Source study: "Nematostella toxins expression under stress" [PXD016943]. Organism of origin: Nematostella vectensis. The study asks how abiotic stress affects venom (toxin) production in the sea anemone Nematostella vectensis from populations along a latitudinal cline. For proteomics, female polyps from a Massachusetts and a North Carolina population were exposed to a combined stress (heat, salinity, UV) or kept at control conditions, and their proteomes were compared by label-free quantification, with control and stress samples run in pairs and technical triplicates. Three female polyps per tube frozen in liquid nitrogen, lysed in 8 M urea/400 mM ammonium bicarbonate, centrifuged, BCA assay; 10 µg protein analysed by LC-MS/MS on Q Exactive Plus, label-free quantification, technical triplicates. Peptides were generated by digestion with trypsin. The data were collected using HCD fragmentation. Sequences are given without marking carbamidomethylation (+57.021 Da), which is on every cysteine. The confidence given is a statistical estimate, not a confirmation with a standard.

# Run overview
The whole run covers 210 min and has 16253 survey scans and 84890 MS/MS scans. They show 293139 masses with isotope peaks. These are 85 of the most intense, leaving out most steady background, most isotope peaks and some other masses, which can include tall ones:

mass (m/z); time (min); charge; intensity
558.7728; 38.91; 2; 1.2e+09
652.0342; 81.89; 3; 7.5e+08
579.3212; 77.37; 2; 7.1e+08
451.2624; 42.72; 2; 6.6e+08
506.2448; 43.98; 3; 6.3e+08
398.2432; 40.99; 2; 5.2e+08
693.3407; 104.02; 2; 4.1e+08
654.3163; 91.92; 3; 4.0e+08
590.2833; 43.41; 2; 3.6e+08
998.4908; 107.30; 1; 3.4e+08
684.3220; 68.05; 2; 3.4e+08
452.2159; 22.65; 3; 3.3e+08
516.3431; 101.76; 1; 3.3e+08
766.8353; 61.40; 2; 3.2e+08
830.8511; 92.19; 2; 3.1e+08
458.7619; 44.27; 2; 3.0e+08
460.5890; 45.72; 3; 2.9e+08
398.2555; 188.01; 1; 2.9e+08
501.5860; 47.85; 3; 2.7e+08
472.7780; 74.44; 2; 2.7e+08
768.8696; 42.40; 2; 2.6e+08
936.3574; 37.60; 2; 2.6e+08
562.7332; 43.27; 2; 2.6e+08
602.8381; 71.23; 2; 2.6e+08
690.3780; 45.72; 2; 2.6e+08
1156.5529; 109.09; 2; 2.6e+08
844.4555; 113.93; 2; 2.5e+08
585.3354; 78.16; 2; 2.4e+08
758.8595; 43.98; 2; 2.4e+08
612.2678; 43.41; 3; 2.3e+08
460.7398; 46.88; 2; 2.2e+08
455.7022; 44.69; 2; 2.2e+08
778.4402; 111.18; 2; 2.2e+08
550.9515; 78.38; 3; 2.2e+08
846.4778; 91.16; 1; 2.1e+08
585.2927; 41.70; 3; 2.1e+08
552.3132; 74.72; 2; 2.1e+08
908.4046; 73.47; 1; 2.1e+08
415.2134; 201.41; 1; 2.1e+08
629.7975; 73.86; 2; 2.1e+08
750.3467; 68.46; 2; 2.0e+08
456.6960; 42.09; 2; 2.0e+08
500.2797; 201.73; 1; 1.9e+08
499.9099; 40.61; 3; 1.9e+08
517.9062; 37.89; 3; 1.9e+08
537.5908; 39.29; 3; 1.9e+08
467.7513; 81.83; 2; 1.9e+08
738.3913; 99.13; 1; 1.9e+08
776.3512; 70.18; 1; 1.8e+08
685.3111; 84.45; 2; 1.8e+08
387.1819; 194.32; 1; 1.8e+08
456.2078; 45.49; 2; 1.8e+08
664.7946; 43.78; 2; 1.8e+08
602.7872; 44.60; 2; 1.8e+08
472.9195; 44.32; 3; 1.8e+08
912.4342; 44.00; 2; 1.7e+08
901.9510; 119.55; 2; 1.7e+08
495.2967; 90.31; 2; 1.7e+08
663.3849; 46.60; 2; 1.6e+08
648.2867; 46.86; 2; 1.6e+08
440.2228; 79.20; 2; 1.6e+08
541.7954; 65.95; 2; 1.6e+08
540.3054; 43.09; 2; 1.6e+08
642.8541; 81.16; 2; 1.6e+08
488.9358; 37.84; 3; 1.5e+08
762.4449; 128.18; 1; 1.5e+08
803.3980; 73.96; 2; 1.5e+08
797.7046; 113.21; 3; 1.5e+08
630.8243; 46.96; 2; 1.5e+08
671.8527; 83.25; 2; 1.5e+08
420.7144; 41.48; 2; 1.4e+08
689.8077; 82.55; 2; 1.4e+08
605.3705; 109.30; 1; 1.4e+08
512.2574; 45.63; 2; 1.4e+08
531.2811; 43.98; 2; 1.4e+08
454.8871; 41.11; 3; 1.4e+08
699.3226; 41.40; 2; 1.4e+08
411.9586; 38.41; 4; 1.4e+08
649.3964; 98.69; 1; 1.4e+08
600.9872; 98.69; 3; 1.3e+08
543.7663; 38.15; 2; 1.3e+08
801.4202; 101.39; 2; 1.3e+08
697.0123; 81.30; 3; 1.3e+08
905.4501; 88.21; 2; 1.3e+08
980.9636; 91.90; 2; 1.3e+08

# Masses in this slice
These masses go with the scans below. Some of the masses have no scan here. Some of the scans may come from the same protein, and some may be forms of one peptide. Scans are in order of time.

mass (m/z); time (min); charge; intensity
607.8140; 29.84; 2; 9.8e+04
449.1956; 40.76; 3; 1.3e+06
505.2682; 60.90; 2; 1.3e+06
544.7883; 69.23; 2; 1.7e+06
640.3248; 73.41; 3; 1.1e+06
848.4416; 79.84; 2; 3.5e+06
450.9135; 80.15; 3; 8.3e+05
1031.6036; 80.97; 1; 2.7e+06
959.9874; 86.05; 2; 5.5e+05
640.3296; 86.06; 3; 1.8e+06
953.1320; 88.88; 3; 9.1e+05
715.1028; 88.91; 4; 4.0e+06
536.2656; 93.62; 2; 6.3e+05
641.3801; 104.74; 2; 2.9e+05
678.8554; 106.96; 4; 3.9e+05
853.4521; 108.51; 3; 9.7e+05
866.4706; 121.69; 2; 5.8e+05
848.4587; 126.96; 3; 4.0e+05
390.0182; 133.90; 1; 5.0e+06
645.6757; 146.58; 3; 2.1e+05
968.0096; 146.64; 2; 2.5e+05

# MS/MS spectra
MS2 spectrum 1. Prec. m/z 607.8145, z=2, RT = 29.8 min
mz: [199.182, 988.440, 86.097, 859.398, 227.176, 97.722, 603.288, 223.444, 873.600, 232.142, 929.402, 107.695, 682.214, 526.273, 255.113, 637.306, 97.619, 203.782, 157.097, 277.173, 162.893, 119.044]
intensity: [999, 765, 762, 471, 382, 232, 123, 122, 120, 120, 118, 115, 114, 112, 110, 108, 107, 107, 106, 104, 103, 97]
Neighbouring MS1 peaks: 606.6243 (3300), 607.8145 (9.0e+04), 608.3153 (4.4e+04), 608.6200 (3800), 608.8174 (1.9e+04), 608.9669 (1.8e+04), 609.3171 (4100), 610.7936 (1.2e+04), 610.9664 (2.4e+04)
Fragment matches: a2+ at 199.182; y10+ at 988.440; imm(L/I) at 86.097; y9+ at 859.398; b2+ at 227.176; y5+ at 603.288; y2+ at 232.142
Top candidate: IIEGGAAQQDGR
How sure: 90%

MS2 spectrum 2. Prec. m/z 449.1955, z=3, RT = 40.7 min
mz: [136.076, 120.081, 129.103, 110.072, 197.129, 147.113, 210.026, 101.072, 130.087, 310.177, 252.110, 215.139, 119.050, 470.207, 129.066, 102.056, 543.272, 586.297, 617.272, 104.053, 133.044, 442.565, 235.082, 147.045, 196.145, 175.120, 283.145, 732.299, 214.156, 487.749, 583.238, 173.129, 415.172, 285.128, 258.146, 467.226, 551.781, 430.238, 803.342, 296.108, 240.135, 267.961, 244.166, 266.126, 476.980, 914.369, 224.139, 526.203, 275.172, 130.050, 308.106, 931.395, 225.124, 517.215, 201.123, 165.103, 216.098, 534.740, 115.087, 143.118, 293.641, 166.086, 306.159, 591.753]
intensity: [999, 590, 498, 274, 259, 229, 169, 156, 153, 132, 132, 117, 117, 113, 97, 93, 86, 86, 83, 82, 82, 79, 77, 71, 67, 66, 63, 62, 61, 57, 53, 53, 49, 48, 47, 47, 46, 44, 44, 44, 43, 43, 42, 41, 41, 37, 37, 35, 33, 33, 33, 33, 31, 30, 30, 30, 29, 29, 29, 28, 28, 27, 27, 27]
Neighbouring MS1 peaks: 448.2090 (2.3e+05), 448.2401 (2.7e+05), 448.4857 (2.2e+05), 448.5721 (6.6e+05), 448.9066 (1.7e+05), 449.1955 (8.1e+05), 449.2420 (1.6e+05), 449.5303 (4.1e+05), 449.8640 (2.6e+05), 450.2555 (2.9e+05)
Fragment matches: imm(Y) at 136.076; imm(F) at 120.081; y1-H2O+ at 129.103; imm(H) at 110.072; y1+ at 147.113; imm(Q) at 101.072; y1-NH3+ at 130.087; y2+ at 310.177; NH internal at 252.110; y3+ at 470.207; y4+ at 617.272; imm(C(cam)) at 133.044; y5+ at 732.299; y9-NH3++ at 583.238; b3+ at 415.172; y6+ at 803.342; HQ internal at 266.126; y7-NH3+ at 914.369; b4-NH3+ at 526.203; FC internal at 308.106; y7+ at 931.395; y8++ at 534.740; y9++ at 591.753
Top candidate: YNHQADFCYK
How sure: 99%

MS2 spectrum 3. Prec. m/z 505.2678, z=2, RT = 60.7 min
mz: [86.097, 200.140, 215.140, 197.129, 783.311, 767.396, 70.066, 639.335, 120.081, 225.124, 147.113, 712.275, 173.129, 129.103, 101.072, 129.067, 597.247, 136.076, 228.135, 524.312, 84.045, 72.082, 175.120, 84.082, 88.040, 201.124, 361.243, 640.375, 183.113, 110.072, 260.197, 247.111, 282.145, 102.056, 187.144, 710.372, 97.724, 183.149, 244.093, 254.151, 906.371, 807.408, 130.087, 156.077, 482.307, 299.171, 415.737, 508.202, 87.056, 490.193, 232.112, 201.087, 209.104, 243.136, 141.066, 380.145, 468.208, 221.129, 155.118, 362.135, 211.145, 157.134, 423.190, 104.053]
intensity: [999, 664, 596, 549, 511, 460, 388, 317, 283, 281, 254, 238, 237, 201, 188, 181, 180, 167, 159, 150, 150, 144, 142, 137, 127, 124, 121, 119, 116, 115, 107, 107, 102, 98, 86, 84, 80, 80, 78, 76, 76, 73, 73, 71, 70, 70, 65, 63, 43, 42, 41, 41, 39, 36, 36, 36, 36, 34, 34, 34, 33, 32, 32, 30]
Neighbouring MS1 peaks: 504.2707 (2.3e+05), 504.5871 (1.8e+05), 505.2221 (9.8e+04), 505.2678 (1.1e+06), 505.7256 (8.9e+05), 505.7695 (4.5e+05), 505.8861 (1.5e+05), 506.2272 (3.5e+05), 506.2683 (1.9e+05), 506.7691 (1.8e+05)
Fragment matches: imm(L/I) at 86.097; a2+ at 215.140; y7+ at 767.396; y5+ at 639.335; b2-H2O+ at 225.124; y1+ at 147.113; y1-H2O+ at 129.103; imm(Y) at 136.076; y4+ at 524.312; imm(E-H2O) at 84.045; imm(K-NH3) at 84.082; imm(D) at 88.040; y3+ at 361.243; y2+ at 260.197; b3-H2O+ at 282.145; a1+ at 102.056; y6+ at 710.372; GAD internal at 244.093; y1-NH3+ at 130.087; b2+ at 243.136; DYT internal at 380.145; b5-H2O+ at 468.208; DYT-H2O internal at 362.135
Top candidate: ELGADYTIK
How sure: 99%
Likely interfering peptide: NLADFCDR, charge 2, m/z 505.73; its peaks: y1+ at 175.120; b2+ at 228.135; b3+ at 299.171; y4+ at 597.247; y5+ at 712.275; y6+ at 783.311

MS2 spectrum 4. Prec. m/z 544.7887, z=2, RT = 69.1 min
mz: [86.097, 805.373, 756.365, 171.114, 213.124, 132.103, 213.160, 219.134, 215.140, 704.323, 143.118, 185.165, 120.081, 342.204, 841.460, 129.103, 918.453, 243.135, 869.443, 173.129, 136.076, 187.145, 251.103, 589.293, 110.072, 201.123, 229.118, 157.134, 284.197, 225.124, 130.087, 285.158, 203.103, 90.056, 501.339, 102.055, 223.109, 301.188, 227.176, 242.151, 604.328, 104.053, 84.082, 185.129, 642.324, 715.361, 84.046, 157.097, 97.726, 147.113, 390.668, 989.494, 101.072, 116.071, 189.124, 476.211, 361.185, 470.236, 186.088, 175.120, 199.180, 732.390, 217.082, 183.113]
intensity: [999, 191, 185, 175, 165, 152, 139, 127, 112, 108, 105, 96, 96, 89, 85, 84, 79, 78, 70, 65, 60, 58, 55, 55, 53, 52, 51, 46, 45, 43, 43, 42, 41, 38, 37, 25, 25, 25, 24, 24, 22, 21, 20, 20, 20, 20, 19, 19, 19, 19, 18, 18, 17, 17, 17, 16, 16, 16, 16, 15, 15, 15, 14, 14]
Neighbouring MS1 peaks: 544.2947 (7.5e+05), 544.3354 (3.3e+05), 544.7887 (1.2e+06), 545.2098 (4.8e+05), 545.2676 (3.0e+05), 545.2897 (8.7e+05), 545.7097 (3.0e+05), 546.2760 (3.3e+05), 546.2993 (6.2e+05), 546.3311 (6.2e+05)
Fragment matches: imm(L/I) at 86.097; y7+ at 805.373; b2+ at 171.114; IT internal at 215.140; y6+ at 704.323; a2+ at 143.118; y8+ at 918.453; IT-CO internal at 187.145; y5+ at 589.293; DL-CO internal at 201.123; DL internal at 229.118; AI-CO internal at 157.134; b3+ at 284.197; imm(E) at 102.055; AI internal at 185.129; imm(E-H2O) at 84.046; y9+ at 989.494; y4+ at 476.211; y3+ at 361.185; y1+ at 175.120; TD internal at 217.082
Top candidate: VAITDLDEGR
How sure: 99%

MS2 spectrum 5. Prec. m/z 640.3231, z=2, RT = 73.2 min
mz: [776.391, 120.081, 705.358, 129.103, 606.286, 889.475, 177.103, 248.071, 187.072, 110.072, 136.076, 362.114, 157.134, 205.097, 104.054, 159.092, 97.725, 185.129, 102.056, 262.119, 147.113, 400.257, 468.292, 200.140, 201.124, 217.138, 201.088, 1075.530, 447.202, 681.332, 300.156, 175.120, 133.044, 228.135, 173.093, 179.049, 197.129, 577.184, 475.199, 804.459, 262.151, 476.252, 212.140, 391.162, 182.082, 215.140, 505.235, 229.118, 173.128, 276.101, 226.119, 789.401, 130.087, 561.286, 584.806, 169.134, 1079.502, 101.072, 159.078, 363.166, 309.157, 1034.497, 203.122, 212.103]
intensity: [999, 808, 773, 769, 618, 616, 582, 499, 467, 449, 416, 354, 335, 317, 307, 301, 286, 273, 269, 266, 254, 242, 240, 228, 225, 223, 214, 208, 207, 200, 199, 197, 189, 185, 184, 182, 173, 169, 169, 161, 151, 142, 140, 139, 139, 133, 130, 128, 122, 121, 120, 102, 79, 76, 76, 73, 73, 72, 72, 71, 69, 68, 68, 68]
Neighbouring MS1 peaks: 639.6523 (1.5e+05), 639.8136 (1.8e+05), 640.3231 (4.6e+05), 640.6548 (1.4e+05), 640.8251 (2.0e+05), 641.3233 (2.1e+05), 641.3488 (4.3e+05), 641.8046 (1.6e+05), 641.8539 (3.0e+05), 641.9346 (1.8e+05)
Fragment matches: y7+ at 776.391; imm(F) at 120.081; y6+ at 705.358; y8+ at 889.475; a2+ at 177.103; b2+ at 205.097; imm(E) at 102.056; b3+ at 262.119; y10+ at 1075.530; GEI internal at 300.156; y1+ at 175.120; b4+ at 391.162; imm(Q) at 101.072; a4+ at 363.166
Top candidate: FGGEIASTVQDR
How sure: 99%

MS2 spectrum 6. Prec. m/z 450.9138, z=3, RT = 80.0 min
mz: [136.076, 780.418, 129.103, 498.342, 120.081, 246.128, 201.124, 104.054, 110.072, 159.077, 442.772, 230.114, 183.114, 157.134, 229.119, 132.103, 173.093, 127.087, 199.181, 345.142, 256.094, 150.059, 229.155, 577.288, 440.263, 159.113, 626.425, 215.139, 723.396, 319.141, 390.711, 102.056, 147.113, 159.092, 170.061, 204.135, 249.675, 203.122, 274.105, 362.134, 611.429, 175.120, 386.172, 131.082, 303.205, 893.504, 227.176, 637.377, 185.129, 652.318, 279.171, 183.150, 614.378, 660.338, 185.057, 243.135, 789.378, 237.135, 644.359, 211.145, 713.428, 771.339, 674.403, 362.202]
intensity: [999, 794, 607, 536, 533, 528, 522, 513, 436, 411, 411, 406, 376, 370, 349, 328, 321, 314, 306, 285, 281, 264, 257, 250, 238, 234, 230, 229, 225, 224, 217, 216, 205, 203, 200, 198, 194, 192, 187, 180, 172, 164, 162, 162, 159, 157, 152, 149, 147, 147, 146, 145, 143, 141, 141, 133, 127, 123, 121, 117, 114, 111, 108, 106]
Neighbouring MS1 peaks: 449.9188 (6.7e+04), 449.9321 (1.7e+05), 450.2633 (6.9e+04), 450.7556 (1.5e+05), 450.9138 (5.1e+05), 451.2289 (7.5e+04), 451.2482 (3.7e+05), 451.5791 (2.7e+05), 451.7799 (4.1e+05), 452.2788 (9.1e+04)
Fragment matches: y7+ at 780.418; y1-H2O+ at 129.103; a2+ at 201.124; imm(H) at 110.072; SAA internal at 230.114; b2+ at 229.119; DSAA internal at 345.142; DSA-H2O internal at 256.094; PWHVG internal at 577.288; y4+ at 440.263; y6+ at 723.396; y7++ at 390.711; y1+ at 147.113; imm(W) at 159.092; y2+ at 204.135; DSA internal at 274.105; y3+ at 303.205; y8+ at 893.504; y6++ at 362.202
Top candidate: LDSAAIGPWHVGK
How sure: 99%

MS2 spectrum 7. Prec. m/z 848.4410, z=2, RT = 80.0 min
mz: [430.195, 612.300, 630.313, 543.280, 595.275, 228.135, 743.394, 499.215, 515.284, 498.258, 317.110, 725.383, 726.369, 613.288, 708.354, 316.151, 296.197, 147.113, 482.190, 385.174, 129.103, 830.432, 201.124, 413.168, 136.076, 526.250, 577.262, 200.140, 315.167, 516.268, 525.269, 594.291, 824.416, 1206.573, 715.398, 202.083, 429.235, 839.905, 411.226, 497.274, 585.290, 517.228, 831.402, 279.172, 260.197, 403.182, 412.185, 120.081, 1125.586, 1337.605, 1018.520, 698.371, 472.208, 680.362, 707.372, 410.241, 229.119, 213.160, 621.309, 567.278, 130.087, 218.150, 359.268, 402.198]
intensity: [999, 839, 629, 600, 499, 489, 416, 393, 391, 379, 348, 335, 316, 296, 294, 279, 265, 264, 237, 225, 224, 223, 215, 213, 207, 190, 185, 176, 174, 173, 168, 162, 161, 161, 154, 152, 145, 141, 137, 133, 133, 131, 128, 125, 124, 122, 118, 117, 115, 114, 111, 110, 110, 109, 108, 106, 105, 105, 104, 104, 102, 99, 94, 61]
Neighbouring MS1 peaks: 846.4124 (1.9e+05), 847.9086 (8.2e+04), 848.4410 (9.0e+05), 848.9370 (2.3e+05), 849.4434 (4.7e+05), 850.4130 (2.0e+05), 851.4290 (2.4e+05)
Fragment matches: b2+ at 228.135; y1+ at 147.113; y1-H2O+ at 129.103; a2+ at 200.140; y2+ at 260.197; y10+ at 1125.586; b12+ at 1337.605; b4+ at 472.208; y1-NH3+ at 130.087; y3+ at 359.268
Top candidate: NLEDVSHEDAVQVLK
How sure: 65%

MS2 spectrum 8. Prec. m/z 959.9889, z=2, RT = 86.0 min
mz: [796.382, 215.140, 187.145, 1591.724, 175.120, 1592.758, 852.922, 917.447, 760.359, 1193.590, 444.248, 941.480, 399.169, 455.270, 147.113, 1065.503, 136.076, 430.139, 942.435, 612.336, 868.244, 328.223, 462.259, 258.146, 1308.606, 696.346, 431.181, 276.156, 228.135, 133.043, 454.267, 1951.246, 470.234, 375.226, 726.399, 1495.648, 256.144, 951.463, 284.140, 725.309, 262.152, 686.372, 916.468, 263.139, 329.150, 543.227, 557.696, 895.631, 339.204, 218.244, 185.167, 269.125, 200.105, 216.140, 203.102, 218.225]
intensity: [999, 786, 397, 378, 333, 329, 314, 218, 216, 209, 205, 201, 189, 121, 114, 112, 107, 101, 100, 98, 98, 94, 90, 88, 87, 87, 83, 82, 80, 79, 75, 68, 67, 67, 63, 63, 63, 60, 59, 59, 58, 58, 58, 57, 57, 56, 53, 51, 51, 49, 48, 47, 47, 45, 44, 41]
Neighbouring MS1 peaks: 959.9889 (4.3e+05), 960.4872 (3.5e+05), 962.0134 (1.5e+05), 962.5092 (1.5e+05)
Fragment matches: y13++ at 796.382; b2+ at 215.140; a2+ at 187.145; y14++ at 852.922; y10+ at 1193.590; y4-H2O+ at 444.248; PWD internal at 399.169; y1+ at 147.113; y9+ at 1065.503; b3+ at 328.223; y4+ at 462.259; y2-H2O+ at 258.146; y11+ at 1308.606; y2+ at 276.156; imm(C(cam)) at 133.043; y3+ at 375.226; PW-CO internal at 256.144; precursor-NH3++ at 951.463; PW internal at 284.140
Top candidate: TILPWDKDTVCQSVEK
How sure: 99%

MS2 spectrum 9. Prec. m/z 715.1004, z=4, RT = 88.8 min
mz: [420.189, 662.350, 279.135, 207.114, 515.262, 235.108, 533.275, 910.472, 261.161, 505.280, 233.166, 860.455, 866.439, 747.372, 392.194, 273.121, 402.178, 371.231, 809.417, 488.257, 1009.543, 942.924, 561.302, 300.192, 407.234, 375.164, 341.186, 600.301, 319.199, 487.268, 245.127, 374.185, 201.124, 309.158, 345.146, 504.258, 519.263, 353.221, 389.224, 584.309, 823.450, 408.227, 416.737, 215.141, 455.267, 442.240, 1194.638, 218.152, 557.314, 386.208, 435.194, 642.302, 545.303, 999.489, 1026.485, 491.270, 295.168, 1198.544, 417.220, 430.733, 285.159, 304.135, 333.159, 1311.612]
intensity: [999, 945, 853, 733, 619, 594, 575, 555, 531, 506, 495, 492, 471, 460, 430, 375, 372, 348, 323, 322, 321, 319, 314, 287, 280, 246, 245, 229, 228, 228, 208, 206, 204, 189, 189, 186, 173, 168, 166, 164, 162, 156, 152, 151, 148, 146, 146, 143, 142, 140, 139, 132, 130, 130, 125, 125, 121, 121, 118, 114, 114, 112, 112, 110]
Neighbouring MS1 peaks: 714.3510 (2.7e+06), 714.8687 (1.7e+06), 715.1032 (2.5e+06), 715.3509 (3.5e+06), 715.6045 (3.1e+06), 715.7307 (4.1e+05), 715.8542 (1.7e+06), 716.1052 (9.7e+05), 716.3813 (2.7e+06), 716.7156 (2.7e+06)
Fragment matches: GFTN internal at 420.189; y6+ at 662.350; b2+ at 261.161; a2+ at 233.166; b7+ at 860.455; y8+ at 866.439; b6+ at 747.372; y7+ at 809.417; y17++ at 942.924; y5+ at 561.302; y3+ at 319.199; b8++ at 487.268; b6++ at 374.185; y2-NH3+ at 201.124; y2+ at 218.152; y9+ at 1026.485; b7++ at 430.733; y12+ at 1311.612
Top candidate: LFKDDQLLDDNKTLGDCGFTNQTAK
How sure: 99%

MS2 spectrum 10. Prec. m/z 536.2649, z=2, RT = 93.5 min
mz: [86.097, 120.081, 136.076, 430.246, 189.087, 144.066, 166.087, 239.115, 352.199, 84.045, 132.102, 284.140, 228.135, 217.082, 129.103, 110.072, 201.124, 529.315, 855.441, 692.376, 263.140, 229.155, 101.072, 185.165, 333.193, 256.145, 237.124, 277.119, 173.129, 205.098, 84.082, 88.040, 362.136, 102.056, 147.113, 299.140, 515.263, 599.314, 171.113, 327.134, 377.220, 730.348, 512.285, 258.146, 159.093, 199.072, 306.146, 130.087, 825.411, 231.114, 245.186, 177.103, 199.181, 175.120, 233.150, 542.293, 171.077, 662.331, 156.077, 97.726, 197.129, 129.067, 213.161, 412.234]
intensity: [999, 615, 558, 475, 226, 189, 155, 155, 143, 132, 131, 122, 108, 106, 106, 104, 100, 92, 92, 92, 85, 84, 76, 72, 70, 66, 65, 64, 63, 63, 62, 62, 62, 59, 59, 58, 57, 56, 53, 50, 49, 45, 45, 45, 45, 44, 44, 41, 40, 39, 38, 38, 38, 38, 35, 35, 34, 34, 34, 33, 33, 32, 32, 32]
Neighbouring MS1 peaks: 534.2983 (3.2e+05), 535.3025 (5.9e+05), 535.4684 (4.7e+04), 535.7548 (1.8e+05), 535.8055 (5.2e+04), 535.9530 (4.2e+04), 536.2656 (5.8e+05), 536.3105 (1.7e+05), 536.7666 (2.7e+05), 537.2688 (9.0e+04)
Fragment matches: imm(Y) at 136.076; y3+ at 430.246; a2+ at 189.087; b2+ at 217.082; y1-H2O+ at 129.103; y4+ at 529.315; y6+ at 855.441; y5+ at 692.376; y2+ at 333.193; imm(K-NH3) at 84.082; a1+ at 88.040; b3-H2O+ at 362.136; y1+ at 147.113; y4-NH3+ at 512.285; imm(W) at 159.093; b2-H2O+ at 199.072; y1-NH3+ at 130.087; y3-H2O+ at 412.234
Top candidate: DTYYVPWK
How sure: 99%

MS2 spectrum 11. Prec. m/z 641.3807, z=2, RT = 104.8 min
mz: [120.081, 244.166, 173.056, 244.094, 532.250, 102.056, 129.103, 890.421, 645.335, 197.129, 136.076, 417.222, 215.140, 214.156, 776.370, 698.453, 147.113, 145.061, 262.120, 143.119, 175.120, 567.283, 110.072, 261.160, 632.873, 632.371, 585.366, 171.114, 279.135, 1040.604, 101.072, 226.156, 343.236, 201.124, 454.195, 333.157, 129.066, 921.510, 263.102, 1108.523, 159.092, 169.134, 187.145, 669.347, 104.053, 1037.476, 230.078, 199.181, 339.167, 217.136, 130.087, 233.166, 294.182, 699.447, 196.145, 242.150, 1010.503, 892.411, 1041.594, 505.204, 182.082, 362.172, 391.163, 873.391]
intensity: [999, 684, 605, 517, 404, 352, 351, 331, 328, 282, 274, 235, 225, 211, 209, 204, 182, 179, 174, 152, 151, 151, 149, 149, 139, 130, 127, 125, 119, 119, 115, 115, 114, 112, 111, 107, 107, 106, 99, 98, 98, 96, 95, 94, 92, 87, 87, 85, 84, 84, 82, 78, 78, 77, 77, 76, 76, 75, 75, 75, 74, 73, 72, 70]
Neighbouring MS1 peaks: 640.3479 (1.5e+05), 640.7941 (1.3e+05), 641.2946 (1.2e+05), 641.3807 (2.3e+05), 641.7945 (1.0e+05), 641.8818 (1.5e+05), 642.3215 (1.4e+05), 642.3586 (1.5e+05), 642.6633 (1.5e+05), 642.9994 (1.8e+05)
Fragment matches: y2+ at 244.166; imm(E) at 102.056; y1-H2O+ at 129.103; a2+ at 214.156; y6+ at 698.453; y1+ at 147.113; b5-NH3+ at 567.283; precursor-NH3++ at 632.873; precursor-H2O++ at 632.371; y5+ at 585.366; y9+ at 1040.604; a1+ at 101.072; y2-H2O+ at 226.156; y3+ at 343.236; b4-NH3+ at 454.195; b8-H2O+ at 921.510; b3-H2O+ at 339.167; y1-NH3+ at 130.087; b2+ at 242.150
Top candidate: QIDNILLEVPK
How sure: 99%

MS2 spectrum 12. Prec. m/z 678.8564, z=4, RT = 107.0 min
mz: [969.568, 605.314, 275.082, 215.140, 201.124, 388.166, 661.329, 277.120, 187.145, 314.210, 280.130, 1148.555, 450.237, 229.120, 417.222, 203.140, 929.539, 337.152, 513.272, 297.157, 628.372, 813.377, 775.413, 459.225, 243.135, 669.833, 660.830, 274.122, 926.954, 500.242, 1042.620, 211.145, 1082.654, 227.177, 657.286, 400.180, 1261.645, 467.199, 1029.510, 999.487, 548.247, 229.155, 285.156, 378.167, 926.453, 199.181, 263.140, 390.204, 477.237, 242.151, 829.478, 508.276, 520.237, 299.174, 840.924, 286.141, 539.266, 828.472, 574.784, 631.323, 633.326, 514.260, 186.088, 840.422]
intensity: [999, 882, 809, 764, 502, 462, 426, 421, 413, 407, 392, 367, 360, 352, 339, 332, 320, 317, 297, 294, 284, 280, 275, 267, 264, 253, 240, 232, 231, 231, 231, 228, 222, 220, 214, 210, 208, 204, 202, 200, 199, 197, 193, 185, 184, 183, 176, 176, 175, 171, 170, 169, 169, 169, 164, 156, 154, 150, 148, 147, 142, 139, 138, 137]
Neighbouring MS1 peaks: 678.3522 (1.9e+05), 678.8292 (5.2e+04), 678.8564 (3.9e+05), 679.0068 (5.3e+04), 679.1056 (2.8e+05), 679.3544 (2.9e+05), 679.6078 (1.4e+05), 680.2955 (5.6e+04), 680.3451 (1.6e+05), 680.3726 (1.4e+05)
Fragment matches: y11++ at 605.314; y12-NH3++ at 661.329; b11+ at 1148.555; y7+ at 813.377; y12++ at 669.833; y12-H2O++ at 660.830; y9++ at 500.242; b2+ at 211.145; y5+ at 657.286; b12+ at 1261.645; y9+ at 999.487; GAL internal at 242.151; y4+ at 520.237; b10++ at 539.266; b11++ at 574.784; b12++ at 631.323
Top candidate: LPDHVSLEEGALLEPLSVGVHACNR
How sure: 90%

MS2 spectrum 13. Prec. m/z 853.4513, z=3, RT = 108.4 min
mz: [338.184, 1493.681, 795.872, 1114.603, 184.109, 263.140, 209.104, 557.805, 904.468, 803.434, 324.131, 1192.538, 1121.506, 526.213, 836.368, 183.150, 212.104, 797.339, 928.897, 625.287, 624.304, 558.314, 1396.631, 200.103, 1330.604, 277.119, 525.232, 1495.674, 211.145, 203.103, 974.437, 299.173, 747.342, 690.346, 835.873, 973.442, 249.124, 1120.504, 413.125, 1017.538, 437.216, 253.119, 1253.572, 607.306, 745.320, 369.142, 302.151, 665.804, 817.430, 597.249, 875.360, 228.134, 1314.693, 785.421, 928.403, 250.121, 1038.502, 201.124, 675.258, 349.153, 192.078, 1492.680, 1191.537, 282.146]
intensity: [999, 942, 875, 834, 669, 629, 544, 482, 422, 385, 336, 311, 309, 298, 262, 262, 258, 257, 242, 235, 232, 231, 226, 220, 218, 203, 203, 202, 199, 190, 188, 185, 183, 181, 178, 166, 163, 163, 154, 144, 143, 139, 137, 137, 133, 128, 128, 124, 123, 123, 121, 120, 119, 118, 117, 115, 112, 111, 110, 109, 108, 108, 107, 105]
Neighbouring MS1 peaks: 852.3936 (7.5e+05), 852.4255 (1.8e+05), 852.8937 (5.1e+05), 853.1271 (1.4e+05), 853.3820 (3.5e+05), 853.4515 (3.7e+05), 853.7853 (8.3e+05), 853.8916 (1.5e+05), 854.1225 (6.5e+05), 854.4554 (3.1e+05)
Fragment matches: y10+ at 1114.603; y10++ at 557.805; y8+ at 904.468; b5-NH3+ at 526.213; b6-NH3+ at 625.287; b6-H2O+ at 624.304; b2+ at 200.103; b5-H2O+ at 525.232; b3+ at 299.173; PVKDYS internal at 690.346; y9+ at 1017.538; y7+ at 817.430; b3-NH3+ at 282.146
Top candidate: QAVEDVPVKDYSLPLSEAEVLEK
How sure: 90%

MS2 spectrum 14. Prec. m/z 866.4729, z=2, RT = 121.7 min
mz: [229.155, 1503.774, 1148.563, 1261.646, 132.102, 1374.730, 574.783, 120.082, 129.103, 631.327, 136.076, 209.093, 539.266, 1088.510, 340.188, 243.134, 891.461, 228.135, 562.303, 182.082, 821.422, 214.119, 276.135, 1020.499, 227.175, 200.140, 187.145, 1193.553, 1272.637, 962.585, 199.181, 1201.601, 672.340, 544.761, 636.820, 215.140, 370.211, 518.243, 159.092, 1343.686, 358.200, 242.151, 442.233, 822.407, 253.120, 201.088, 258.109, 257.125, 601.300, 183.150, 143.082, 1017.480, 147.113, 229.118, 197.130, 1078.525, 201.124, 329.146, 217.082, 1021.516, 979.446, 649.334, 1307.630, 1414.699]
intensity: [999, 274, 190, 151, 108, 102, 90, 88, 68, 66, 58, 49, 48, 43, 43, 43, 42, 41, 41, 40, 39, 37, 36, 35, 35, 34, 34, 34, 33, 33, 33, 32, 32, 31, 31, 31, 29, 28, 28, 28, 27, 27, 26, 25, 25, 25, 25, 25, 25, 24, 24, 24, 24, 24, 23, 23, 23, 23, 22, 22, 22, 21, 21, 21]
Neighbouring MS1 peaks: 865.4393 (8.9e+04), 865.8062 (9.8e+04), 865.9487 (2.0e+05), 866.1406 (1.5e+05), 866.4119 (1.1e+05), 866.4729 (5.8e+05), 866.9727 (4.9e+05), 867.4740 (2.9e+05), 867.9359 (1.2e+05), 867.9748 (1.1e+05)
Against scan 12, this peptide measures about 980.47 Da lighter. Recurring here: scan 12's b10++, b11+, b11++, b12+ and b12++.
Fragment matches: y2+ at 229.155; b14+ at 1503.774; b11+ at 1148.563; b12+ at 1261.646; y1+ at 132.102; b13+ at 1374.730; b11++ at 574.783; b12++ at 631.327; b10++ at 539.266; y3-H2O+ at 340.188; LE internal at 243.134; b8+ at 891.461; b5+ at 562.303; b9+ at 1020.499; LL internal at 227.175; LL-CO internal at 199.181; LE-CO internal at 215.140; y3+ at 358.200; GAL internal at 242.151; EGA internal at 258.109; a2+ at 183.150; SL internal at 201.124; b6+ at 649.334
Top candidate: LPDHVSLEEGALLEPL
How sure: 99%

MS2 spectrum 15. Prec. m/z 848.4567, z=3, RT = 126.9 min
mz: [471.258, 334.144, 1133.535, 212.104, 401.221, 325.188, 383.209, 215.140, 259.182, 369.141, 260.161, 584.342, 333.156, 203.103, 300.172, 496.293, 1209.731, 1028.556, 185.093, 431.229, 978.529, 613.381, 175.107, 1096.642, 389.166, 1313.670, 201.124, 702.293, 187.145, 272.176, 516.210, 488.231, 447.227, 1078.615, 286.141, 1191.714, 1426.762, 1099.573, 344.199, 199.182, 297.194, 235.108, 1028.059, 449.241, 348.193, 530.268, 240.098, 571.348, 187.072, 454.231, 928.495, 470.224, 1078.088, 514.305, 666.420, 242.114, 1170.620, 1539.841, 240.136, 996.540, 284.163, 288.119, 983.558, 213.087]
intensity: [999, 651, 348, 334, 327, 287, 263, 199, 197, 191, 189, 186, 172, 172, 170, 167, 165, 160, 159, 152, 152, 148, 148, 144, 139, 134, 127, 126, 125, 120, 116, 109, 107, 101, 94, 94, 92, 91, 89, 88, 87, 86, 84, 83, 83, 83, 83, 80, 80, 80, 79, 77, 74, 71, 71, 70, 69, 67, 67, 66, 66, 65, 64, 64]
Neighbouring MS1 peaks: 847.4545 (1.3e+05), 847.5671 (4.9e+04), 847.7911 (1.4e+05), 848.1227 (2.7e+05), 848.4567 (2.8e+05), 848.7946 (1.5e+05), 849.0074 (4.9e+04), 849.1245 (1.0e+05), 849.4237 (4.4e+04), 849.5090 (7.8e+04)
Fragment matches: b2+ at 203.103; y18++ isotope at 1028.556; b2-H2O+ at 185.093; y17++ at 978.529; y5+ at 613.381; a2+ at 175.107; b4+ at 389.166; y11+ at 1313.670; b5+ at 488.231; y12+ at 1426.762; y9+ at 1099.573; y18++ at 1028.059; b5-H2O+ at 470.224; b3-H2O+ at 242.114; y21++ at 1170.620; y13+ at 1539.841
Top candidate: TTGEVVTDSILLDVEDELPNKVR isolated at M+1
How sure: 90%

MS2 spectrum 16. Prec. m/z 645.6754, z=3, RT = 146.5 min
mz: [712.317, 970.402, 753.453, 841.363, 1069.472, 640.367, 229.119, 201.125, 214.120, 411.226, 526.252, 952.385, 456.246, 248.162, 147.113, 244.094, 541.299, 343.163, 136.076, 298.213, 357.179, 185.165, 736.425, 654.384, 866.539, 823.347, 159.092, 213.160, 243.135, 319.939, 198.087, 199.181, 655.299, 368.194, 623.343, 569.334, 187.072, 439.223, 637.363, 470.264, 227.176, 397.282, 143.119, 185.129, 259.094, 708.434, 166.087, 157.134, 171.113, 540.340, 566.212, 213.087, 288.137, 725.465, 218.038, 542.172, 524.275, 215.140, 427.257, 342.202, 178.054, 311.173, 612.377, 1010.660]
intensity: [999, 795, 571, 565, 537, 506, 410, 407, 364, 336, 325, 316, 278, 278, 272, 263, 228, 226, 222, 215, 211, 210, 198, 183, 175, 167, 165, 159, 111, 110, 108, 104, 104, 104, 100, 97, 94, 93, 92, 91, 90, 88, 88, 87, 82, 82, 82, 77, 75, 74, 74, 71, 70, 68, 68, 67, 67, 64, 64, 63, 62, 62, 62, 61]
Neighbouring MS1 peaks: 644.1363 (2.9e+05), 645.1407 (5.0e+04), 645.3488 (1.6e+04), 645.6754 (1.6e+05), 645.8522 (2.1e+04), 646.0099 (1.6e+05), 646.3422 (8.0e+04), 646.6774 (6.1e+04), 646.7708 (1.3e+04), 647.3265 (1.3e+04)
Fragment matches: y6+ at 712.317; y8+ at 970.402; b7+ at 753.453; y7+ at 841.363; y9+ at 1069.472; b6+ at 640.367; VE internal at 229.119; VE-CO internal at 201.125; b2+ at 214.120; y3+ at 411.226; y4+ at 526.252; y8-H2O+ at 952.385; b4+ at 456.246; y2+ at 248.162; y1+ at 147.113; NE internal at 244.094; b3+ at 343.163; imm(Y) at 136.076; LIA internal at 298.213; NEL internal at 357.179; IV-CO internal at 185.165; b7-NH3+ at 736.425; b8+ at 866.539; y7-H2O+ at 823.347; IV internal at 213.160; EL internal at 243.135; LI-CO internal at 199.181; y5+ at 655.299; b6-NH3+ at 623.343; b5+ at 569.334; EG internal at 187.072; b4-NH3+ at 439.223; NELI internal at 470.264; LI internal at 227.176; ALIV internal at 397.282; IA internal at 185.129; EE internal at 259.094; IA-CO internal at 157.134; EL-CO internal at 215.140; ELIA internal at 427.257; IVE internal at 342.202; a6+ at 612.377
Top candidate: VNELIALIVEEGEDYTK
How sure: 99%

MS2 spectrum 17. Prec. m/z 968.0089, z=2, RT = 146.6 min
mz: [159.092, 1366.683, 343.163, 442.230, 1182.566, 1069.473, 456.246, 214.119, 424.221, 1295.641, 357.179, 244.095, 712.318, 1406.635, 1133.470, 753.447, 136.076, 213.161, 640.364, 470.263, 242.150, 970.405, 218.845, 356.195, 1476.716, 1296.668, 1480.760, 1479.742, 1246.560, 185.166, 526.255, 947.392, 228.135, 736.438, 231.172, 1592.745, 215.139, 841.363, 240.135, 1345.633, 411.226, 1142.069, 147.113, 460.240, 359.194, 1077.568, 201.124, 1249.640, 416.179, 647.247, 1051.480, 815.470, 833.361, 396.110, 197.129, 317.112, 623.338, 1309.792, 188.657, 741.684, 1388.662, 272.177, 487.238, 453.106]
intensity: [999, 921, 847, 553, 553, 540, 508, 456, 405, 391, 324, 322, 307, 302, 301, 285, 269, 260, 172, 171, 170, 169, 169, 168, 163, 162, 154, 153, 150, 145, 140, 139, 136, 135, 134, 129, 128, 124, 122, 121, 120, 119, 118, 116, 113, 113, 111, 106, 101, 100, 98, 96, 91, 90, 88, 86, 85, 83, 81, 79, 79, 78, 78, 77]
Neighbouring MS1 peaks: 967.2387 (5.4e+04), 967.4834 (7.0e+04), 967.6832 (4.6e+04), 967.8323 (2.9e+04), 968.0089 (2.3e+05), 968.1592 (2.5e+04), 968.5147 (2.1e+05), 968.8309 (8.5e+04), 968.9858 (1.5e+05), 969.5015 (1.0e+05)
Same neutral mass as scan 16, in a different charge state and at about the same time. The peaks in common include that scan's b7+, y1+, y3+, y4+, y6+, y7+, y8+ and y9+.
Fragment matches: y12+ at 1366.683; b3+ at 343.163; y10+ at 1182.566; y9+ at 1069.473; b4+ at 456.246; b2+ at 214.119; y11+ at 1295.641; NEL internal at 357.179; NE internal at 244.095; y6+ at 712.318; b7+ at 753.447; imm(Y) at 136.076; IV internal at 213.161; b6+ at 640.364; NELI internal at 470.263; y8+ at 970.405; IV-CO internal at 185.166; y4+ at 526.255; y7+ at 841.363; y3+ at 411.226; y1+ at 147.113; b6-NH3+ at 623.338
Top candidate: VNELIALIVEEGEDYTK
How sure: 99%

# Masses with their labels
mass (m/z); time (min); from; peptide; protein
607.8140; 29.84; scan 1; IIEGGAAQQDGR; PDZ domain-containing protein (A7RR65)
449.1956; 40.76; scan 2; YNHQADFCYK; Sorbitol dehydrogenase (A7SU04)
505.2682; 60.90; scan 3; ELGADYTIK; Sorbitol dehydrogenase (A7SU04)
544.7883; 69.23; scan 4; VAITDLDEGR; Sorbitol dehydrogenase (A7SU04)
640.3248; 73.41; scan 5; FGGEIASTVQDR; 3-methyl-2-oxobutanoate dehydrogenase (2-methylpropanoyl-transferring) (A7T476)
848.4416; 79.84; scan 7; NLEDVSHEDAVQVLK (uncertain); PDZ domain-containing protein (A7RR65), if the peptide is right
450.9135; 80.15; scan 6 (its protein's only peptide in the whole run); LDSAAIGPWHVGK; Low molecular weight phosphotyrosine protein phosphatase (A7RXH1) (rests on one peptide)
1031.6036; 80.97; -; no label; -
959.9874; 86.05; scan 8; TILPWDKDTVCQSVEK; 3-methyl-2-oxobutanoate dehydrogenase (2-methylpropanoyl-transferring) (A7T476)
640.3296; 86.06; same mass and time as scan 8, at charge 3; TILPWDKDTVCQSVEK; 3-methyl-2-oxobutanoate dehydrogenase (2-methylpropanoyl-transferring) (A7T476)
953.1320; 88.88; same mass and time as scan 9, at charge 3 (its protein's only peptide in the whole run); LFKDDQLLDDNKTLGDCGFTNQTAK; Elongin-B (A7SFY6) (rests on one peptide)
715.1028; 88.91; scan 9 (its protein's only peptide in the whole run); LFKDDQLLDDNKTLGDCGFTNQTAK; Elongin-B (A7SFY6) (rests on one peptide)
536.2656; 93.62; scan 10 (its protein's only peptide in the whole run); DTYYVPWK; NADH dehydrogenase [ubiquinone] 1 beta subcomplex subunit 7 (A7RTS0) (rests on one peptide)
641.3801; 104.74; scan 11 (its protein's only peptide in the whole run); QIDNILLEVPK; NvC3-1 (rests on one peptide)
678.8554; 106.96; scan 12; LPDHVSLEEGALLEPLSVGVHACNR; Sorbitol dehydrogenase (A7SU04)
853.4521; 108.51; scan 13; QAVEDVPVKDYSLPLSEAEVLEK; 3-methyl-2-oxobutanoate dehydrogenase (2-methylpropanoyl-transferring) (A7T476)
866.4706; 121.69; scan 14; LPDHVSLEEGALLEPL; Sorbitol dehydrogenase (A7SU04)
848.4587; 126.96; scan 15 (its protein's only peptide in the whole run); TTGEVVTDSILLDVEDELPNKVR isolated at M+1; NvC3-1 (rests on one peptide)
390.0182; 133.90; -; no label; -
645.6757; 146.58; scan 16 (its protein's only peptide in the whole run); VNELIALIVEEGEDYTK; Dihydrolipoamide acetyltransferase component of pyruvate dehydrogenase complex (A7SJI4) (rests on one peptide)
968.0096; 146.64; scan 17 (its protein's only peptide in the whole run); VNELIALIVEEGEDYTK; Dihydrolipoamide acetyltransferase component of pyruvate dehydrogenase complex (A7SJI4) (rests on one peptide)

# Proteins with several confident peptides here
- Scans 2, 3, 4, 12 and 14: 5 peptides of Sorbitol dehydrogenase (NEMVEDRAFT_v1g193535, A7SU04). These scans cover residues 95-129, 162-171 and 177-185 of its 316 residues.
- Scans 5, 8 and 13: 3 peptides of 3-methyl-2-oxobutanoate dehydrogenase (2-methylpropanoyl-transferring) (NEMVEDRAFT_v1g222088, A7T476). These scans cover residues 176-198, 213-228 and 244-255 of its 299 residues.
- Scans 11 and 15: 2 peptides of Complement component C3 (NvC3-1, B9X080). These scans cover residues 540-562 and 977-987 of its 1708 residues.